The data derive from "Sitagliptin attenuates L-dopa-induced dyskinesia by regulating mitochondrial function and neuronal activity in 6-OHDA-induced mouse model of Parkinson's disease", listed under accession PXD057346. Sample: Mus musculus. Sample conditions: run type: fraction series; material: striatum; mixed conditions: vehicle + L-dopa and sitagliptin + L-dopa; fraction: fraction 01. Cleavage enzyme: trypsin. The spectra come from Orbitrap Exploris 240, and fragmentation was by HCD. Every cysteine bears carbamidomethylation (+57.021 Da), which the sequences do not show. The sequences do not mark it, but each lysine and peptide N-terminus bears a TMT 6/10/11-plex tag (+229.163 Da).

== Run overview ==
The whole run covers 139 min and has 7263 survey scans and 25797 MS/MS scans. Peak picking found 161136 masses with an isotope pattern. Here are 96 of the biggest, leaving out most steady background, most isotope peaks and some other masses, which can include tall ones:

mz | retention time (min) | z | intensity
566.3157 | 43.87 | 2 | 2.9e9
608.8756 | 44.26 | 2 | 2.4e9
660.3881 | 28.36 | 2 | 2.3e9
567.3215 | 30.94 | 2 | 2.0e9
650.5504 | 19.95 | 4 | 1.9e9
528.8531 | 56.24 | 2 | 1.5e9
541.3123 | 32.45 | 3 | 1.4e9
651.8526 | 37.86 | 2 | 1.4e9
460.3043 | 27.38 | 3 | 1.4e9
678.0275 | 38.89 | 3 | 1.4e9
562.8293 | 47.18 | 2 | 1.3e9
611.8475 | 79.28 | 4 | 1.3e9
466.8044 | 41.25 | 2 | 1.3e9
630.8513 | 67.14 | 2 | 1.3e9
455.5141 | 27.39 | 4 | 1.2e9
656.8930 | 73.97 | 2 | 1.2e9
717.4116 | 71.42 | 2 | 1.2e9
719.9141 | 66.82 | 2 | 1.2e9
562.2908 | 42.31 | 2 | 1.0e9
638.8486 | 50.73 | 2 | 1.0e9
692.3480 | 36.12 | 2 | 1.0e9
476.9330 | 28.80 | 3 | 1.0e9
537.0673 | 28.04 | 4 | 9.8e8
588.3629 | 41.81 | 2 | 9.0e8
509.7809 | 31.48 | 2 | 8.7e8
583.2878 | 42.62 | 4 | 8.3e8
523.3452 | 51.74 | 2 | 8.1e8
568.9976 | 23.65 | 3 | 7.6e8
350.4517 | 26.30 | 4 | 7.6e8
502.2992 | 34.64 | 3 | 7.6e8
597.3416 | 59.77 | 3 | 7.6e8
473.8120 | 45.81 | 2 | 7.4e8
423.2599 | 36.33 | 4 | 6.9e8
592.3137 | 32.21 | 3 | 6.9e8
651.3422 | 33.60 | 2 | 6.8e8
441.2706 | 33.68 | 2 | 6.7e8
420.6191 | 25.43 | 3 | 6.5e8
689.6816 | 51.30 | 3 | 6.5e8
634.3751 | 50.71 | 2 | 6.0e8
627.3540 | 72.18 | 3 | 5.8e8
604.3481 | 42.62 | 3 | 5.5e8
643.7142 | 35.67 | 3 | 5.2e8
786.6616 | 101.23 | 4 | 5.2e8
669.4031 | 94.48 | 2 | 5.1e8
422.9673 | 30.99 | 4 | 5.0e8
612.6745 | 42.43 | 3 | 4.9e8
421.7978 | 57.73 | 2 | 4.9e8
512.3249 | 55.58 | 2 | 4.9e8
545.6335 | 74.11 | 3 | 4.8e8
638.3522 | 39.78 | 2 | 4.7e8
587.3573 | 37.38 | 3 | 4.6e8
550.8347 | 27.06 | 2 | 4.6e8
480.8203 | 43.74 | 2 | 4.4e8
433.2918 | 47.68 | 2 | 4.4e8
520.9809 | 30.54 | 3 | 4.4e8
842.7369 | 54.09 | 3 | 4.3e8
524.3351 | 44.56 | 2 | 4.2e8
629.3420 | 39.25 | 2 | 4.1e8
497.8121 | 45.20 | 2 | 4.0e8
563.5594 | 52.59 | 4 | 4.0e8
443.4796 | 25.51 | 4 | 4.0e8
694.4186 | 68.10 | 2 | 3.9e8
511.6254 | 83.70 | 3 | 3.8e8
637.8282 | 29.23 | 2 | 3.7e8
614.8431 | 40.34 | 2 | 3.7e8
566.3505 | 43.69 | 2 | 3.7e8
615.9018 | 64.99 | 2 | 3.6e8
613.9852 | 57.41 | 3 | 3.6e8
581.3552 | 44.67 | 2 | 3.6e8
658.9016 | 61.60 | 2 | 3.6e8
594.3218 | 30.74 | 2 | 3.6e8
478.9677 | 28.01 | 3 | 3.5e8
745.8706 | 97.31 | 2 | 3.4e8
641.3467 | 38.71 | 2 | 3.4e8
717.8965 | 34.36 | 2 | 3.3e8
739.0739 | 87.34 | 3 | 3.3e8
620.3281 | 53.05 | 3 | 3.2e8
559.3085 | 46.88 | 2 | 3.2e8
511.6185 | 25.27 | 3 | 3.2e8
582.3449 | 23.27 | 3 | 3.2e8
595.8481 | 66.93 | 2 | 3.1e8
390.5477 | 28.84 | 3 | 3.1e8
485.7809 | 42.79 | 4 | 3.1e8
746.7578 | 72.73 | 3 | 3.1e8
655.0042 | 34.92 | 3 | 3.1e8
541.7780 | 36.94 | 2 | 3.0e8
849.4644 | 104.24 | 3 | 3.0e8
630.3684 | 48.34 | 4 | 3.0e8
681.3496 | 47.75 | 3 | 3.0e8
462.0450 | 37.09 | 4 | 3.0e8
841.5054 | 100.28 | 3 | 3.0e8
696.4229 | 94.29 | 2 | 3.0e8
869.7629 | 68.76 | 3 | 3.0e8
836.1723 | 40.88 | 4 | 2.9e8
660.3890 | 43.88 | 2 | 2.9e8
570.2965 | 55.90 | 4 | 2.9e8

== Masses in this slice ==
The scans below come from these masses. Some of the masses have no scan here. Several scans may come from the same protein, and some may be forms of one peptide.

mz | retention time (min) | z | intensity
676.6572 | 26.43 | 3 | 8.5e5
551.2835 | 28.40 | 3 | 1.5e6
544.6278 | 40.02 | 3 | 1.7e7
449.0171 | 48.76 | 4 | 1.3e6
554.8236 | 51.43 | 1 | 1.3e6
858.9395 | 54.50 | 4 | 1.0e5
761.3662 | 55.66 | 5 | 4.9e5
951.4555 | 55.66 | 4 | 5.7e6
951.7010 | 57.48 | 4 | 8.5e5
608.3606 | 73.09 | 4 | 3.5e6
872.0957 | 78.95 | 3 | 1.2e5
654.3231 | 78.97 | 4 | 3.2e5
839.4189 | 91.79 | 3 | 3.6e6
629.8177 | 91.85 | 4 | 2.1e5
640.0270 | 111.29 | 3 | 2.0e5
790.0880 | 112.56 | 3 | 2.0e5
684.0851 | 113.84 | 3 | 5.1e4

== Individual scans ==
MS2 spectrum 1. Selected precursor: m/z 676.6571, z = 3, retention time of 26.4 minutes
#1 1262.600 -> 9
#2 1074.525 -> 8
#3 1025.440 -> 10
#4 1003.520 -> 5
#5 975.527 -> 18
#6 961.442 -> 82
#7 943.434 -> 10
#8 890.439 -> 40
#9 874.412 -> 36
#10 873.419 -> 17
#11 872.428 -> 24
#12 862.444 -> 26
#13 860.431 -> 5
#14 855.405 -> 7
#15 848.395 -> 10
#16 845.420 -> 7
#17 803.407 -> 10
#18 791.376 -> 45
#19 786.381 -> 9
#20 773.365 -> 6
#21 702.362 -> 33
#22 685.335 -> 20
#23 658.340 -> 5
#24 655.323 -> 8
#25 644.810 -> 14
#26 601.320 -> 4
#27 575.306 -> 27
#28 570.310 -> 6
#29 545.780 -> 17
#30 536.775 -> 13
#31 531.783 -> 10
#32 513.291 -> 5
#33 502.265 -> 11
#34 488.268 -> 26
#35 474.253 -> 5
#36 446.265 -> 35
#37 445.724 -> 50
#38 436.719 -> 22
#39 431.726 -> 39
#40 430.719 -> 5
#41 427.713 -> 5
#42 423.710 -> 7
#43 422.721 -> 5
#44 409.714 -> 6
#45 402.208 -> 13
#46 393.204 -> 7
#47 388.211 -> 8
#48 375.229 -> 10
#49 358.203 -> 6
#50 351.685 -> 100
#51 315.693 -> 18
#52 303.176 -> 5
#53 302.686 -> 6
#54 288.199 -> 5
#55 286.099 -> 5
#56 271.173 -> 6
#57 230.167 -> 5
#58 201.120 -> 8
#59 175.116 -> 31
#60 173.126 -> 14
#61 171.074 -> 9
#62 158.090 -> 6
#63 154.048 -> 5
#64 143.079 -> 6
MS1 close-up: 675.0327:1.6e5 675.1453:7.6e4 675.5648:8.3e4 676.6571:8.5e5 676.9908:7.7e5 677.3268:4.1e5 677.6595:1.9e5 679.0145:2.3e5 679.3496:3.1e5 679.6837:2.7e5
Peak annotations:
mz,ion
158.090,y1-17
173.126,SI-28 internal
175.116,y1
201.120,SI internal
230.167,cleaved tag
271.173,y2-17
288.199,y2
351.685,b5^2+
358.203,y3-17
375.229,y3
393.204,b6-18^2+
402.208,b6^2+
436.719,b7-18^2+
445.724,b7^2+
446.265,y4
502.265,b8^2+
513.291,b3-17
536.775,b9-18^2+
545.780,b9^2+
570.310,b4-17
575.306,y5
655.323,prec-64^3+
658.340,y6-18
685.335,b5-17
702.362,b5
773.365,y7-18
786.381,b6-17
791.376,y7
803.407,b6
862.444,a7
872.428,b7-18
873.419,b7-17
874.412,y8-64
890.439,b7
961.442,y9-64
975.527,a8
1003.520,b8
1025.440,y9
1074.525,y10-64
1262.600,y12-64
Best candidate: RGSGDTSISM(ox)DTEASIR
Match confidence: near certain, 99%
Source protein: Leucine rich repeat (in FLII) interacting protein 1 (Lrrfip1, A0A087WNU6)

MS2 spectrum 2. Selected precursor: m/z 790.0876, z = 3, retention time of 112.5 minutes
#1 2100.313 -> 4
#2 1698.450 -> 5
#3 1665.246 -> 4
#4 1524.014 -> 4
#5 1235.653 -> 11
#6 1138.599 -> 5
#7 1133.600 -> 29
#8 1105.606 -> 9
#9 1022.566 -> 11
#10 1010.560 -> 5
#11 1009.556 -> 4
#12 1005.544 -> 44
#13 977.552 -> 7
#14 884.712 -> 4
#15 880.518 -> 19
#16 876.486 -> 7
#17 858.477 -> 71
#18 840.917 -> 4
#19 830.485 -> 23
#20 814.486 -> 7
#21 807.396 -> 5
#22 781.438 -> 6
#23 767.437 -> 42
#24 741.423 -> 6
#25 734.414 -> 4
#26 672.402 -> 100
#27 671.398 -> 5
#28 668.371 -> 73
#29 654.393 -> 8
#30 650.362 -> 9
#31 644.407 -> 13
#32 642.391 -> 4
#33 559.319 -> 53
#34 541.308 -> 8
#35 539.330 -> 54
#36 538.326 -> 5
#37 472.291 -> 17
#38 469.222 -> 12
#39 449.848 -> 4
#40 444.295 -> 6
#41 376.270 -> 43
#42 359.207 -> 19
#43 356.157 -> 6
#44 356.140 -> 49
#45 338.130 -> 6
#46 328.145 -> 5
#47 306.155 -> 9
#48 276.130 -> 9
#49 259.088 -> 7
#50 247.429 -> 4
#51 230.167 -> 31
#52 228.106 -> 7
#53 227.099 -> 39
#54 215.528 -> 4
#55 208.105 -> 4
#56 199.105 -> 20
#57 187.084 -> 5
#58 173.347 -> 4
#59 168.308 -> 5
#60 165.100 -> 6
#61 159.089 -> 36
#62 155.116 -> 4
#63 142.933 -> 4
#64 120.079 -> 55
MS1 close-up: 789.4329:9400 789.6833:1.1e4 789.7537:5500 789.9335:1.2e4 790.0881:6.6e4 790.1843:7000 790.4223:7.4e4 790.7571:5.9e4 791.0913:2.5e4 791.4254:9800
Peak annotations:
mz,ion
120.079,immonium F
159.089,immonium W
199.105,PE-28 internal
227.099,PE internal
230.167,cleaved tag
259.088,EE internal
276.130,FQ internal
338.130,PEE-18 internal
356.140,PEE internal
359.207,b1
376.270,y1
444.295,a2
469.222,PEEL internal
472.291,b2
539.330,y2
541.308,b3-18
559.319,b3
644.407,a4
650.362,y3-18
654.393,b4-18
668.371,y3
672.402,b4
767.437,y4
830.485,a5
858.477,b5
880.518,y5
977.552,a6
1005.544,b6
1009.556,y6
1010.560,y6 13C
1105.606,a7
1133.600,b7
1138.599,y7
1235.653,y8
Best candidate: EISLWFQPEELVEYK
Match confidence: near certain, 99%
Source protein: Nucleoside diphosphate kinase A (Nme1, P15532)

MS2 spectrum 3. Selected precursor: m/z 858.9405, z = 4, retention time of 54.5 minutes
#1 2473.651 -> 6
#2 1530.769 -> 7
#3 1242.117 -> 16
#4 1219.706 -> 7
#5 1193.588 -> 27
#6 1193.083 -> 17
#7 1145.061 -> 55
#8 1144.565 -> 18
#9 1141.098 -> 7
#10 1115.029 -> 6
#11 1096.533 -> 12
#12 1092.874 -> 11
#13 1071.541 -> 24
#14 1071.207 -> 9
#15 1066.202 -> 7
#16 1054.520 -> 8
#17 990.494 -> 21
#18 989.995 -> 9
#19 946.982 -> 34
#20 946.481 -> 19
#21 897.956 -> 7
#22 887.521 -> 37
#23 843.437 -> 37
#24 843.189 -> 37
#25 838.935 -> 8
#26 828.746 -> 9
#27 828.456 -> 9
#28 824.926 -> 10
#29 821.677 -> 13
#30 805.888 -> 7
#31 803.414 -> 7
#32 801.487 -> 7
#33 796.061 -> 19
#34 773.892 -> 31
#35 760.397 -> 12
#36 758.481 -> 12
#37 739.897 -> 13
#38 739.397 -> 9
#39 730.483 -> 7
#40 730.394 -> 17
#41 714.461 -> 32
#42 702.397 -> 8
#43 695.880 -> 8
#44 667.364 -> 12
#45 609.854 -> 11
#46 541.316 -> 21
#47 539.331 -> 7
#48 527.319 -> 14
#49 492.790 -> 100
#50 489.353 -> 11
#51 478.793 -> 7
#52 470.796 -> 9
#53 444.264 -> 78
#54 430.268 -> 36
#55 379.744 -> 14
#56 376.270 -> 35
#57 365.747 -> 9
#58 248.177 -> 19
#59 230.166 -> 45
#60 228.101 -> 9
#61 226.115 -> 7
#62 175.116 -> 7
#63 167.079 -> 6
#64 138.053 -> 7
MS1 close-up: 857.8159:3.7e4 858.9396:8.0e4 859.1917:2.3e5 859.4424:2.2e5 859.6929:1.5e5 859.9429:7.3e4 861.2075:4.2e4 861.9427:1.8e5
Peak annotations:
mz,ion
230.166,cleaved tag
376.270,y1
379.744,b3^2+
444.264,b4^2+
489.353,y2
492.790,b5^2+
541.316,b6^2+
609.854,y8^2+
667.364,y9^2+
714.461,y4
730.483,a3
758.481,b3
760.397,y11^2+
801.487,y5
887.521,b4
897.956,y13^2+
946.481,y14^2+
946.982,y14^2+ 13C
989.995,y15^2+
1054.520,y16^2+
Best candidate: GKNEPPPM(ox)ESPFQGEDRNFSPQIK
Match confidence: near certain, 99%
Source protein: Transient receptor potential cation channel subfamily V member 2 (Trpv2, Q9WTR1)

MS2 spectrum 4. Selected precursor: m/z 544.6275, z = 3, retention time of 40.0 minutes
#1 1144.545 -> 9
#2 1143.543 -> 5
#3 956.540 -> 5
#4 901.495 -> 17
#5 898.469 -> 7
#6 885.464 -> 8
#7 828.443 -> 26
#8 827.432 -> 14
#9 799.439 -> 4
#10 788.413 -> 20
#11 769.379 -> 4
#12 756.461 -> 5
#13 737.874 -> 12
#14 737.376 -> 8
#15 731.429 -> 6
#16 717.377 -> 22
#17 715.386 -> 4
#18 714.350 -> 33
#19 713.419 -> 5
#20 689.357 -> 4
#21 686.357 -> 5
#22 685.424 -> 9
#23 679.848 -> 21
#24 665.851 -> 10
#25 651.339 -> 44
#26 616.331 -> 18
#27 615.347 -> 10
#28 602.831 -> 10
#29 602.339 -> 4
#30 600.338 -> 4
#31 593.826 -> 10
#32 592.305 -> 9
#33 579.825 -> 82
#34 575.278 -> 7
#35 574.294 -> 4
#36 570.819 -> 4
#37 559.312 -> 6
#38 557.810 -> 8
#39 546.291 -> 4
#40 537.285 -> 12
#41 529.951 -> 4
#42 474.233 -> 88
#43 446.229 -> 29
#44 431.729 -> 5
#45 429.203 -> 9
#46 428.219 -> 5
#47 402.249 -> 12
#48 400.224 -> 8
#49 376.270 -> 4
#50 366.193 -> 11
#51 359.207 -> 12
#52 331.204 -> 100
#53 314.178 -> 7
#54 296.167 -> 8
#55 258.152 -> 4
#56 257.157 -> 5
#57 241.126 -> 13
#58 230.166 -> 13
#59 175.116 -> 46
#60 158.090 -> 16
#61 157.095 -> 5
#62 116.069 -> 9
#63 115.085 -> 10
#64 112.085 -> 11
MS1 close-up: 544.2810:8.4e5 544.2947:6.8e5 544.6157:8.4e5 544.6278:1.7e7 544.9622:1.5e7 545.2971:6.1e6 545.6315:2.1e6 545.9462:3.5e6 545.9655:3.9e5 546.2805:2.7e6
Peak annotations:
mz,ion
112.085,immonium R-17
157.095,GV internal
158.090,y1-17
175.116,y1
230.166,cleaved tag
257.157,y2-17
258.152,TR internal
314.178,y3-17
331.204,y3
359.207,b1
366.193,b4^2+
428.219,y4-18
429.203,y4-17
446.229,y4
474.233,b2
537.285,b8^2+
559.312,y5
570.819,y11-18^2+
575.278,b3
579.825,y11^2+
593.826,b9^2+
616.331,y6
651.339,b10^2+
679.848,b11^2+
714.350,b4-17
717.377,y7
788.413,y8
827.432,b5-17
898.469,b6-17
901.495,y9
Best candidate: EDTRLATGLDGVR
Match confidence: near certain, 99%
Source protein: Opioid binding protein/cell adhesion molecule-like (Opcml, G5E8G3)

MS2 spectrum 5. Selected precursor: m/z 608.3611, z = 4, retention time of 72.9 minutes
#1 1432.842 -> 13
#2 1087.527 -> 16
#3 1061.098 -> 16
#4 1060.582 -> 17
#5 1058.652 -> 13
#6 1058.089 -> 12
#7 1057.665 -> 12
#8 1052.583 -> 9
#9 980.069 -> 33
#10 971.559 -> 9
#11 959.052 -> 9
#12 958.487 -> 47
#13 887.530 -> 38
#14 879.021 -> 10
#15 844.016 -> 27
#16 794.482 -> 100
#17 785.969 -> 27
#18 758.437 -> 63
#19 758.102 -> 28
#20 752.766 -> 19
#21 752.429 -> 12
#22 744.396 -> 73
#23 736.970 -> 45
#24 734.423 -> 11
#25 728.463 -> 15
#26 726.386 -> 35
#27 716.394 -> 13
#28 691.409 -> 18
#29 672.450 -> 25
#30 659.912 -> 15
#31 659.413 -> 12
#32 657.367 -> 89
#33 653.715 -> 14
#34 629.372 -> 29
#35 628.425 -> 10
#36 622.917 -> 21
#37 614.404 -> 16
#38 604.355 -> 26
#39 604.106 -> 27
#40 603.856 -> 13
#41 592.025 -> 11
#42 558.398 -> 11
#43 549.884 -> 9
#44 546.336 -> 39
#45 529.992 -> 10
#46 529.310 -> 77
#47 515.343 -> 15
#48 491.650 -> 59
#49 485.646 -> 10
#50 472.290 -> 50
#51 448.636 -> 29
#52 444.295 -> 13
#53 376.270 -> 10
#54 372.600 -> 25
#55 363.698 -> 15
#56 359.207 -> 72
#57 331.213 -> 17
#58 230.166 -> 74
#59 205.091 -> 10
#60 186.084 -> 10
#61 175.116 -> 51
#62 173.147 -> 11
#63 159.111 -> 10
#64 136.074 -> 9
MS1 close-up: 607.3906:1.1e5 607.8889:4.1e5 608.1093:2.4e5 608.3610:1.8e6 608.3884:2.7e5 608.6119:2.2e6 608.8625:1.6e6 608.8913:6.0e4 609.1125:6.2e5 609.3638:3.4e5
Peak annotations:
mz,ion
175.116,y1
186.084,GQ internal
230.166,cleaved tag
331.213,a1
359.207,b1
372.600,y5^3+
444.295,a2
448.636,y7^3+
472.290,b2
491.650,y8^3+
515.343,y2-17
529.310,b3
529.992,y9^3+
549.884,y5-17^2+
558.398,y5^2+
592.025,y11^3+
603.856,prec-18^4+
604.106,prec-17^4+
604.355,prec-17^4+ 13C
614.404,y6-17^2+
622.917,y6^2+
628.425,y3-17
629.372,a4
653.715,y13^3+
657.367,b4
672.450,y7^2+
691.409,y14^3+
726.386,b5-18
728.463,y8-17^2+
736.970,y8^2+
744.396,b5
785.969,y9-17^2+
794.482,y9^2+
844.016,y10^2+
879.021,y11-17^2+
887.530,y11^2+
958.487,b7
971.559,y13-17^2+
980.069,y13^2+
1087.527,b8
Best candidate: EIGQSVDEVEKLIKR
Match confidence: near certain, 99%
Source protein: Spectrin beta chain, non-erythrocytic 1 (Sptbn1, Q62261)

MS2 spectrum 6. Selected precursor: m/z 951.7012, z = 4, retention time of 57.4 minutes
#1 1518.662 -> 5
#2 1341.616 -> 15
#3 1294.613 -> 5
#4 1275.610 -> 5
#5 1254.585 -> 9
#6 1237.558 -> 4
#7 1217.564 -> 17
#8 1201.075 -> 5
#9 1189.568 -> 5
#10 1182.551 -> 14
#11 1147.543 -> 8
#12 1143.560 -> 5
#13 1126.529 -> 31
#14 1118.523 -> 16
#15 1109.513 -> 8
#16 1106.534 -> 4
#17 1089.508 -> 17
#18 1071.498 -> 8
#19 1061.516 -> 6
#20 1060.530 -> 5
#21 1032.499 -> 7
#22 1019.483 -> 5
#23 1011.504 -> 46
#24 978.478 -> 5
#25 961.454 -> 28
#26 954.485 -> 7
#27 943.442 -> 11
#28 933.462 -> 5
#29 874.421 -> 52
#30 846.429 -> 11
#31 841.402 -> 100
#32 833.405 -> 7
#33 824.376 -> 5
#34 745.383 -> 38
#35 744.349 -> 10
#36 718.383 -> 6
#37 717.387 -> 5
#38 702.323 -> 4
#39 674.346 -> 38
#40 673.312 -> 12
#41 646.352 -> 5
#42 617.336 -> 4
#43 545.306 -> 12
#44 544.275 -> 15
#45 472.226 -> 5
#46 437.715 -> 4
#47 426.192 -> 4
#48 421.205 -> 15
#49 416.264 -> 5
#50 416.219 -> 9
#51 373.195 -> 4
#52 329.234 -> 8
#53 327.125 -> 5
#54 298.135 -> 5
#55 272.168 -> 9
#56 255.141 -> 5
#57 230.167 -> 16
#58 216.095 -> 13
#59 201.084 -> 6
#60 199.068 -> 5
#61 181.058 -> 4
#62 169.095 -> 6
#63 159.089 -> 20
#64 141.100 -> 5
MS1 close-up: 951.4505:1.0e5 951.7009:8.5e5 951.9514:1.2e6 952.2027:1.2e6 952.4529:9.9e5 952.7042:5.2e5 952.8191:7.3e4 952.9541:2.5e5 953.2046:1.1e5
Peak annotations:
mz,ion
141.100,PA-28 internal
159.089,immonium W
169.095,PA internal
201.084,EA internal
216.095,SQ internal
230.167,cleaved tag
255.141,y2-17
272.168,y2
298.135,PAE internal
329.234,b1
416.219,y4
416.264,b2
421.205,y8^2+
426.192,PAEQ internal
544.275,y5
545.306,b3
617.336,SKGD internal
646.352,a4
673.312,y6
674.346,b4
717.387,a5
744.349,y7
745.383,b5
824.376,y8-17
841.402,y8
846.429,a6
874.421,b6
933.462,a7
943.442,b7-18
954.485,y9
961.454,b7
1011.504,y10
1032.499,b14^2+
1061.516,a8
1071.498,b8-18
1089.508,b8
1109.513,y11-17
1118.523,b16^2+
1126.529,y11
1143.560,y20^2+
1182.551,b17^2+
1189.568,a9
1201.075,y21^2+
1217.564,b9
1237.558,y12-17
1254.585,y12
1275.610,b19^2+
1341.616,y13
1518.662,b11
Best candidate: VSEEAESQQWDTSKGDQVSQN(deam)GLPAEQGSPR
Match confidence: near certain, 99%
Source protein: Spectrin beta chain, non-erythrocytic 1 (Sptbn1, Q62261)

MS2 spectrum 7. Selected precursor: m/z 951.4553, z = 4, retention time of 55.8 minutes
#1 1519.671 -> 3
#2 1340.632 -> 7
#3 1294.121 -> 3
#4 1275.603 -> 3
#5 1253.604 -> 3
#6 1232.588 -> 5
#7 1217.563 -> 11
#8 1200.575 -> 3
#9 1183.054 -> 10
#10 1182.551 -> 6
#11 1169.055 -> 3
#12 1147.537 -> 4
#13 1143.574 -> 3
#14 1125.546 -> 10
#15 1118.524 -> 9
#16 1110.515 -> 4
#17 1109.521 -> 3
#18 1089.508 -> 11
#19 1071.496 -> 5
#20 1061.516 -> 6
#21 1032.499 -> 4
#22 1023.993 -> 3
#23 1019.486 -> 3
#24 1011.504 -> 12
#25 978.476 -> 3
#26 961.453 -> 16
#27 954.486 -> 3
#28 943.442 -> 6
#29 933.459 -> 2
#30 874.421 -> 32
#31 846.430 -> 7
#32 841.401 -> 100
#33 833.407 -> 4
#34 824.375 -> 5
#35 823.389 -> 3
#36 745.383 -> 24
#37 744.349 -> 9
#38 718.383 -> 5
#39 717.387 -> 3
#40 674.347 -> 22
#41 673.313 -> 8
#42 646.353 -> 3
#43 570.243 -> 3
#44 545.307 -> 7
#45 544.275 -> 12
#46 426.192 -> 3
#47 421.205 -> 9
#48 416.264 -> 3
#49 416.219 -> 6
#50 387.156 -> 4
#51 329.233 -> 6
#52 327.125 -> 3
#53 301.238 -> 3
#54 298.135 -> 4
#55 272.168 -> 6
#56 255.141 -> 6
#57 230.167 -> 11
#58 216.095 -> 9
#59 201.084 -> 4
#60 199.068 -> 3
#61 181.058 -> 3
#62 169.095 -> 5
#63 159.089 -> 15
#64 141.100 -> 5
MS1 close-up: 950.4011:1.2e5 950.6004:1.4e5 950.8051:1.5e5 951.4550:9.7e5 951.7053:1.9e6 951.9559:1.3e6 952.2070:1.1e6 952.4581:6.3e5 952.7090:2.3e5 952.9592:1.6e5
Compared with scan 6, this peptide measures about 0.98 Da lighter. Recurring here: scan 6's y4, y5, y6, y7, y8, y8^2+, y9 and y10. Moved by the same mass, divided by the ion's charge: that scan's y11 to 1125.546, y12 to 1253.604, y13 to 1340.632, y21^2+ to 1200.575.
Peak annotations:
mz,ion
141.100,PA-28 internal
159.089,immonium W
169.095,PA internal
201.084,EA internal
216.095,SQ internal
230.167,cleaved tag
255.141,y2-17
272.168,y2
298.135,PAE internal
301.238,a1
329.233,b1
387.156,SQNG internal
416.219,y4
416.264,b2
421.205,y8^2+
426.192,PAEQ internal
544.275,y5
545.307,b3
570.243,PAEQGS internal
646.353,a4
673.313,y6
674.347,b4
717.387,a5
744.349,y7
745.383,b5
823.389,y8-18
824.375,y8-17
841.401,y8
846.430,a6
874.421,b6
933.459,a7
943.442,b7-18
954.486,y9
961.453,b7
1011.504,y10
1023.993,b14-17^2+
1032.499,b14^2+
1061.516,a8
1071.496,b8-18
1089.508,b8
1109.521,b16-18^2+
1118.524,b16^2+
1125.546,y11
1182.551,b17^2+
1183.054,b17^2+ 13C
1200.575,y21^2+
1217.563,b9
1253.604,y12
1275.603,b19^2+
1340.632,y13
Best candidate: VSEEAESQQWDTSKGDQVSQNGLPAEQGSPR
Match confidence: near certain, 99%
Source protein: Spectrin beta chain, non-erythrocytic 1 (Sptbn1, Q62261)

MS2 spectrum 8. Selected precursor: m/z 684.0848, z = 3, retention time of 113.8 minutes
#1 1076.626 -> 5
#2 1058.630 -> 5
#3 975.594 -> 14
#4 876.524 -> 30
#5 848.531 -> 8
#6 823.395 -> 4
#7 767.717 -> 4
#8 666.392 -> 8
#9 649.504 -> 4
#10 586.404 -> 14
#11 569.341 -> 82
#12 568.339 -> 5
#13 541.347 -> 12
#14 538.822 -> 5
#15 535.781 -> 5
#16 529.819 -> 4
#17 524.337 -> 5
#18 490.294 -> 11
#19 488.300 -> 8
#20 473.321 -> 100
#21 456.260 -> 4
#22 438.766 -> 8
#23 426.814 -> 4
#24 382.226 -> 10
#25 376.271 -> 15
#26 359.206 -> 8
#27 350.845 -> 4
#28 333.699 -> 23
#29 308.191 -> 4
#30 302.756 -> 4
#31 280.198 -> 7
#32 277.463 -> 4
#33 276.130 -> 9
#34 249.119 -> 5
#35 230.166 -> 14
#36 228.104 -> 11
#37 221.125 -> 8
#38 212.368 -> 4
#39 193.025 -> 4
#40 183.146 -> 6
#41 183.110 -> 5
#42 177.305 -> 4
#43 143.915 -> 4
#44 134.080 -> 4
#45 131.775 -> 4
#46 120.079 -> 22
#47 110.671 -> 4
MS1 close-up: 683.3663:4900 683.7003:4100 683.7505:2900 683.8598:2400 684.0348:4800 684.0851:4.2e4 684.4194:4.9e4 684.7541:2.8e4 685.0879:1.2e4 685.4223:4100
Peak annotations:
mz,ion
120.079,immonium F
221.125,TF-28 internal
230.166,cleaved tag
249.119,TF internal
276.130,FQ internal
308.191,PLP internal
359.206,b1
376.271,y1
456.260,b2
473.321,y2
529.819,y7-17^2+
541.347,a3
569.341,b3
586.404,y3
666.392,b4
848.531,a6
876.524,b6
975.594,b7
1058.630,b8-18
Best candidate: EPLPPIVTFQLIPK
Match confidence: near certain, 99%
Source protein: Neurogenic locus notch homolog protein 2 (Notch2, O35516)

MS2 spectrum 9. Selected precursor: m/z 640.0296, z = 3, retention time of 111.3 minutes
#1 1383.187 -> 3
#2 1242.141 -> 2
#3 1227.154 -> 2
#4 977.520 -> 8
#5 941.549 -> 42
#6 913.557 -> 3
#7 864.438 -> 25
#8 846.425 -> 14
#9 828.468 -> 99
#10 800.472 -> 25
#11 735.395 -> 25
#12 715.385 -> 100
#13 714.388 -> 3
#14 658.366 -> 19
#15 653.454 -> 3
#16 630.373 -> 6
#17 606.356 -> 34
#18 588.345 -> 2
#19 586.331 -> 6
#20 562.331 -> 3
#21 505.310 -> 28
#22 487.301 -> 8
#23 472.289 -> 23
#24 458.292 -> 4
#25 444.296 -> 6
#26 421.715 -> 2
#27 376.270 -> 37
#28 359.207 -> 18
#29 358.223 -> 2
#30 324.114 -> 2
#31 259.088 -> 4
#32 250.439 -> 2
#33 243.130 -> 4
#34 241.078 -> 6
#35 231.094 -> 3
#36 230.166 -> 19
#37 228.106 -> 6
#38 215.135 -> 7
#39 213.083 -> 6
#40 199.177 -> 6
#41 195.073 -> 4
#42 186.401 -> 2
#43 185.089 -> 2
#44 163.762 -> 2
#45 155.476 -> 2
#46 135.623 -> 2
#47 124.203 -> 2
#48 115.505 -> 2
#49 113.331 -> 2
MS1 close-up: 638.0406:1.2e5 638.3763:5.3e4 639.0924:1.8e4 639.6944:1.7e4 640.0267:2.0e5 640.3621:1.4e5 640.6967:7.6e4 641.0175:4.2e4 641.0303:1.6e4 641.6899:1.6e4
Peak annotations:
mz,ion
213.083,ET-18 internal
215.135,IE-28 internal
230.166,cleaved tag
231.094,ET internal
241.078,EE-18 internal
243.130,IE internal
259.088,EE internal
359.207,b1
376.270,y1
444.296,a2
472.289,b2
487.301,y2-18
505.310,y2
588.345,y3-18
606.356,y3
630.373,a3
658.366,b3
715.385,b4
735.395,y4
800.472,a5
828.468,b5
846.425,y5-18
864.438,y5
913.557,a6
941.549,b6
977.520,y6
Best candidate: Q(deam)LWGLLIEETEK
Match confidence: near certain, 99%
Source protein: Spectrin beta chain, non-erythrocytic 1 (Sptbn1, Q62261)

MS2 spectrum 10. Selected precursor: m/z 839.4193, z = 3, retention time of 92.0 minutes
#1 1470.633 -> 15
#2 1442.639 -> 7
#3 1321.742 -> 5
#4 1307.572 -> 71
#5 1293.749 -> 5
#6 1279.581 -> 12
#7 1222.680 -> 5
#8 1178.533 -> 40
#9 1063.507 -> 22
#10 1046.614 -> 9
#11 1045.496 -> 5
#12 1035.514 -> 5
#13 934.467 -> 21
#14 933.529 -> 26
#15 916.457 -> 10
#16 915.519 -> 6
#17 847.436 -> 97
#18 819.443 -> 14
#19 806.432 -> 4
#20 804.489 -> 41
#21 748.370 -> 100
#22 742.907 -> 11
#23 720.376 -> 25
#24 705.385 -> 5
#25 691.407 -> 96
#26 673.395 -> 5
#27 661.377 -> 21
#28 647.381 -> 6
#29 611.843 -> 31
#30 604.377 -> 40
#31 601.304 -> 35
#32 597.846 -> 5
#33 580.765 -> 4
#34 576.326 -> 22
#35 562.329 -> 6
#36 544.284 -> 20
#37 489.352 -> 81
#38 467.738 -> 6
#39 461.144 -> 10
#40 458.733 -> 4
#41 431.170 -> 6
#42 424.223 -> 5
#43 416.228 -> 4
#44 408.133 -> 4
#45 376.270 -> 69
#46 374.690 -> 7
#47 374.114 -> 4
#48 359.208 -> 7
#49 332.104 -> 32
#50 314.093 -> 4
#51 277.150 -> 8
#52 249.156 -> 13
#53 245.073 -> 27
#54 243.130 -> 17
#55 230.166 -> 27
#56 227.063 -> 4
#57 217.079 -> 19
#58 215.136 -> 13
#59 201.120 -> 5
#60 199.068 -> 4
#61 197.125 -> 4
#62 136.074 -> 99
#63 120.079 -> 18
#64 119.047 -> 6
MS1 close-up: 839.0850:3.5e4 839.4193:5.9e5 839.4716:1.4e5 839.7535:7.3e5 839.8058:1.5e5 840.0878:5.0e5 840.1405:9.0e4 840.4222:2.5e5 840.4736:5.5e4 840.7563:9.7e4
Peak annotations:
mz,ion
120.079,immonium F
136.074,immonium Y
199.068,SE-18 internal
201.120,IS internal
215.136,LE-28 internal
217.079,SE internal
227.063,ED-18 internal
230.166,cleaved tag
243.130,LE internal
245.073,ED internal
249.156,YL-28 internal
277.150,YL internal
314.093,SED-18 internal
332.104,SED internal
359.208,b1
374.114,EDE internal
376.270,y1
408.133,DEY internal
416.228,b2
431.170,VSED internal
461.144,SEDE internal
489.352,y2
544.284,b3
601.304,b4
604.377,y3
673.395,y4-18
691.407,y4
720.376,a5
748.370,b5
804.489,y5
819.443,a6
847.436,b6
915.519,y6-18
916.457,b7-18
933.529,y6
934.467,b7
1035.514,a8
1045.496,b8-18
1046.614,y7
1063.507,b8
1178.533,b9
1279.581,a10
1307.572,b10
1442.639,a11
1470.633,b11
Best candidate: EGQGFVSEDEYLEISDIK
Match confidence: near certain, 99%
Source protein: Opioid binding protein/cell adhesion molecule-like (Opcml, G5E8G3)

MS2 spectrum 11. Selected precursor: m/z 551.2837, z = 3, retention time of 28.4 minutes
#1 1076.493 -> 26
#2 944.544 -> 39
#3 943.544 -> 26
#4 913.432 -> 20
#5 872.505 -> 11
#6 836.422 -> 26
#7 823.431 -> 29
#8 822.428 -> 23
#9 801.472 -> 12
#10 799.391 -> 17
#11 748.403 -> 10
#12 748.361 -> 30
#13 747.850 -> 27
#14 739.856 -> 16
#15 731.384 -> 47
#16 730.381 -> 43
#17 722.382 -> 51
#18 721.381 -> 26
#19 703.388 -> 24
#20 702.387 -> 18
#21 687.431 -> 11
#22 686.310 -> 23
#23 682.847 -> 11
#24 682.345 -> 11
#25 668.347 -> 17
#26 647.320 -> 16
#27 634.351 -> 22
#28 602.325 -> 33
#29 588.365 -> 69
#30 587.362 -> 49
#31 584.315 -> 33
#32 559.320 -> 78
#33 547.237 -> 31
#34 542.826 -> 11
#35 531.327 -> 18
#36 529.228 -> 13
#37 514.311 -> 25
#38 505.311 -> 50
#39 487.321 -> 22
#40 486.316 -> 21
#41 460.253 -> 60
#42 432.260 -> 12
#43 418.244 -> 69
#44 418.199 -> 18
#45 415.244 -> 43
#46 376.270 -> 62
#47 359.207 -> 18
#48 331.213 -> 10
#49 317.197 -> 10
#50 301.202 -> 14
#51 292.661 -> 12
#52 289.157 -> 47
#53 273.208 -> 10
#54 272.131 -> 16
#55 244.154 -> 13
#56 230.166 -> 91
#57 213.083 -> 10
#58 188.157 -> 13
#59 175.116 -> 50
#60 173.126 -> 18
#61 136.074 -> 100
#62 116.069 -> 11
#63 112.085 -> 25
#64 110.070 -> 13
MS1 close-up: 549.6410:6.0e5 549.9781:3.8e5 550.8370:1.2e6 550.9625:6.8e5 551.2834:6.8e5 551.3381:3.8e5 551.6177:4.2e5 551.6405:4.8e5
Peak annotations:
mz,ion
112.085,immonium R-17
136.074,immonium Y
175.116,y1
230.166,cleaved tag
272.131,y2-17
289.157,y2
331.213,a1
359.207,b1
418.199,y3
432.260,a2
460.253,b2
529.228,y4-18
531.327,a3
547.237,y4
559.320,b3
647.320,y10^2+
682.345,b9^2+
682.847,b9^2+ 13C
686.310,y5-17
722.382,b4
799.391,y6-17
836.422,b5
913.432,y7-17
1076.493,y8-17
Best candidate: ETVYNLREENR
Match confidence: near certain, 99%
Source protein: Golgi integral membrane protein 4 (Golim4, Q8BXA1)

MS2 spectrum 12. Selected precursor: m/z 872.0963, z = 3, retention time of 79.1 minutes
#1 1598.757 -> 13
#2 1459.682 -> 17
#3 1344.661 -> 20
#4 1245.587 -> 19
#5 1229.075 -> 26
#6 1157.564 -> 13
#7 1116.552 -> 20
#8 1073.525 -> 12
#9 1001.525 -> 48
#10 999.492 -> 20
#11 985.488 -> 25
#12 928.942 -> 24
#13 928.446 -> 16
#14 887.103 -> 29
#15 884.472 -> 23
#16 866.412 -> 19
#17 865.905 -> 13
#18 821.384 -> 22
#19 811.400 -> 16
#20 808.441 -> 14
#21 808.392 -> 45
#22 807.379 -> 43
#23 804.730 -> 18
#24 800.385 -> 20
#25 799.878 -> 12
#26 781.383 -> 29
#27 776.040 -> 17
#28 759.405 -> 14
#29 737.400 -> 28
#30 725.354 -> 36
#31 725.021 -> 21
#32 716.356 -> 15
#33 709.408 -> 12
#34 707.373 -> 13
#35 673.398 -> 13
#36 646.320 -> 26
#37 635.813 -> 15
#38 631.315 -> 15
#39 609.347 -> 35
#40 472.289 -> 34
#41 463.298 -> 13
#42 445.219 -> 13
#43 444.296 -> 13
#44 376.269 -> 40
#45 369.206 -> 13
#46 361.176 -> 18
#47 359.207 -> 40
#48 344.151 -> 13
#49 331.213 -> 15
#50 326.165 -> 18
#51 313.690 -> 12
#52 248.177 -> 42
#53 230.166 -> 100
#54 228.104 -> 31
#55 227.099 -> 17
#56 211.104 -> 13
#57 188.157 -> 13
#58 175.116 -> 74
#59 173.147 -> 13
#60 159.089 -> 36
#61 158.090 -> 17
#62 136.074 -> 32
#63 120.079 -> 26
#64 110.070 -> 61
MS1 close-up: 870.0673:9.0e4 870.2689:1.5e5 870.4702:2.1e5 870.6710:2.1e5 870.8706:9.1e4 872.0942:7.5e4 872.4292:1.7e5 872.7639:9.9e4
Peak annotations:
mz,ion
110.070,immonium H
120.079,immonium F
158.090,y1-17
159.089,immonium W
175.116,y1
230.166,cleaved tag
331.213,a1
344.151,y3-17
359.207,b1
361.176,y3
369.206,b4^2+
444.296,a2
472.289,b2
609.347,b3
635.813,b8^2+
646.320,y5
709.408,a4
737.400,b4
759.405,y6
799.878,y13-17^2+
800.385,y13-17^2+ 13C
807.379,b11^2+
808.392,y13^2+
865.905,y14^2+
866.412,prec-17^3+
884.472,b5
928.446,b13^2+
928.942,b13^2+ 13C
999.492,b6
1001.525,y8
1116.552,y9
1245.587,y10
1344.661,y11
1459.682,y12
1598.757,y13-17
Best candidate: EIHQFN(deam)RDVEDEILWVGER
Match confidence: near certain, 99%
Source protein: Spectrin beta chain, non-erythrocytic 1 (Sptbn1, Q62261)

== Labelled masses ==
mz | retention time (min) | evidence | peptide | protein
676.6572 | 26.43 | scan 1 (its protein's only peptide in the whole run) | RGSGDTSISM(ox)DTEASIR | Lrrfip1 (rests on one peptide)
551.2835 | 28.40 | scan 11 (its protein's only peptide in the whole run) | ETVYNLREENR | Golim4 (rests on one peptide)
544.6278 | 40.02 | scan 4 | EDTRLATGLDGVR | Opcml
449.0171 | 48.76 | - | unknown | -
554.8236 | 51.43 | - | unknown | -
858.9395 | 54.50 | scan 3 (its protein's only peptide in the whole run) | GKNEPPPM(ox)ESPFQGEDRNFSPQIK | Trpv2 (rests on one peptide)
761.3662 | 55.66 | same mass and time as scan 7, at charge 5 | VSEEAESQQWDTSKGDQVSQNGLPAEQGSPR | Sptbn1
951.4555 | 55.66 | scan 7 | VSEEAESQQWDTSKGDQVSQNGLPAEQGSPR | Sptbn1
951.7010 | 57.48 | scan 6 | VSEEAESQQWDTSKGDQVSQN(deam)GLPAEQGSPR | Sptbn1
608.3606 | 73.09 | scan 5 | EIGQSVDEVEKLIKR | Sptbn1
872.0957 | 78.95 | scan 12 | EIHQFN(deam)RDVEDEILWVGER | Sptbn1
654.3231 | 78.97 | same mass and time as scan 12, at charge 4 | EIHQFN(deam)RDVEDEILWVGER | Sptbn1
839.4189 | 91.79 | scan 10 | EGQGFVSEDEYLEISDIK | Opcml
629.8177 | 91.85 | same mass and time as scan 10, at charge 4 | EGQGFVSEDEYLEISDIK | Opcml
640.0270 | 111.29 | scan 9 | Q(deam)LWGLLIEETEK | Sptbn1
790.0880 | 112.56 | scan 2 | EISLWFQPEELVEYK | Nme1
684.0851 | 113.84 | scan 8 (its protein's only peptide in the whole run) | EPLPPIVTFQLIPK | Notch2 (rests on one peptide)

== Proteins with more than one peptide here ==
- Scans 4 and 10: 2 peptides of Opioid binding protein/cell adhesion molecule-like (Opcml, G5E8G3). These scans cover residues 176-193 and 259-271 of its 345 residues.
- Scans 5, 6, 7, 9 and 12: 4 peptides of Spectrin beta chain, non-erythrocytic 1 (Sptbn1, Q62261). These scans cover residues 1486-1504, 1572-1583, 2044-2058 and 2109-2139 of its 2363 residues.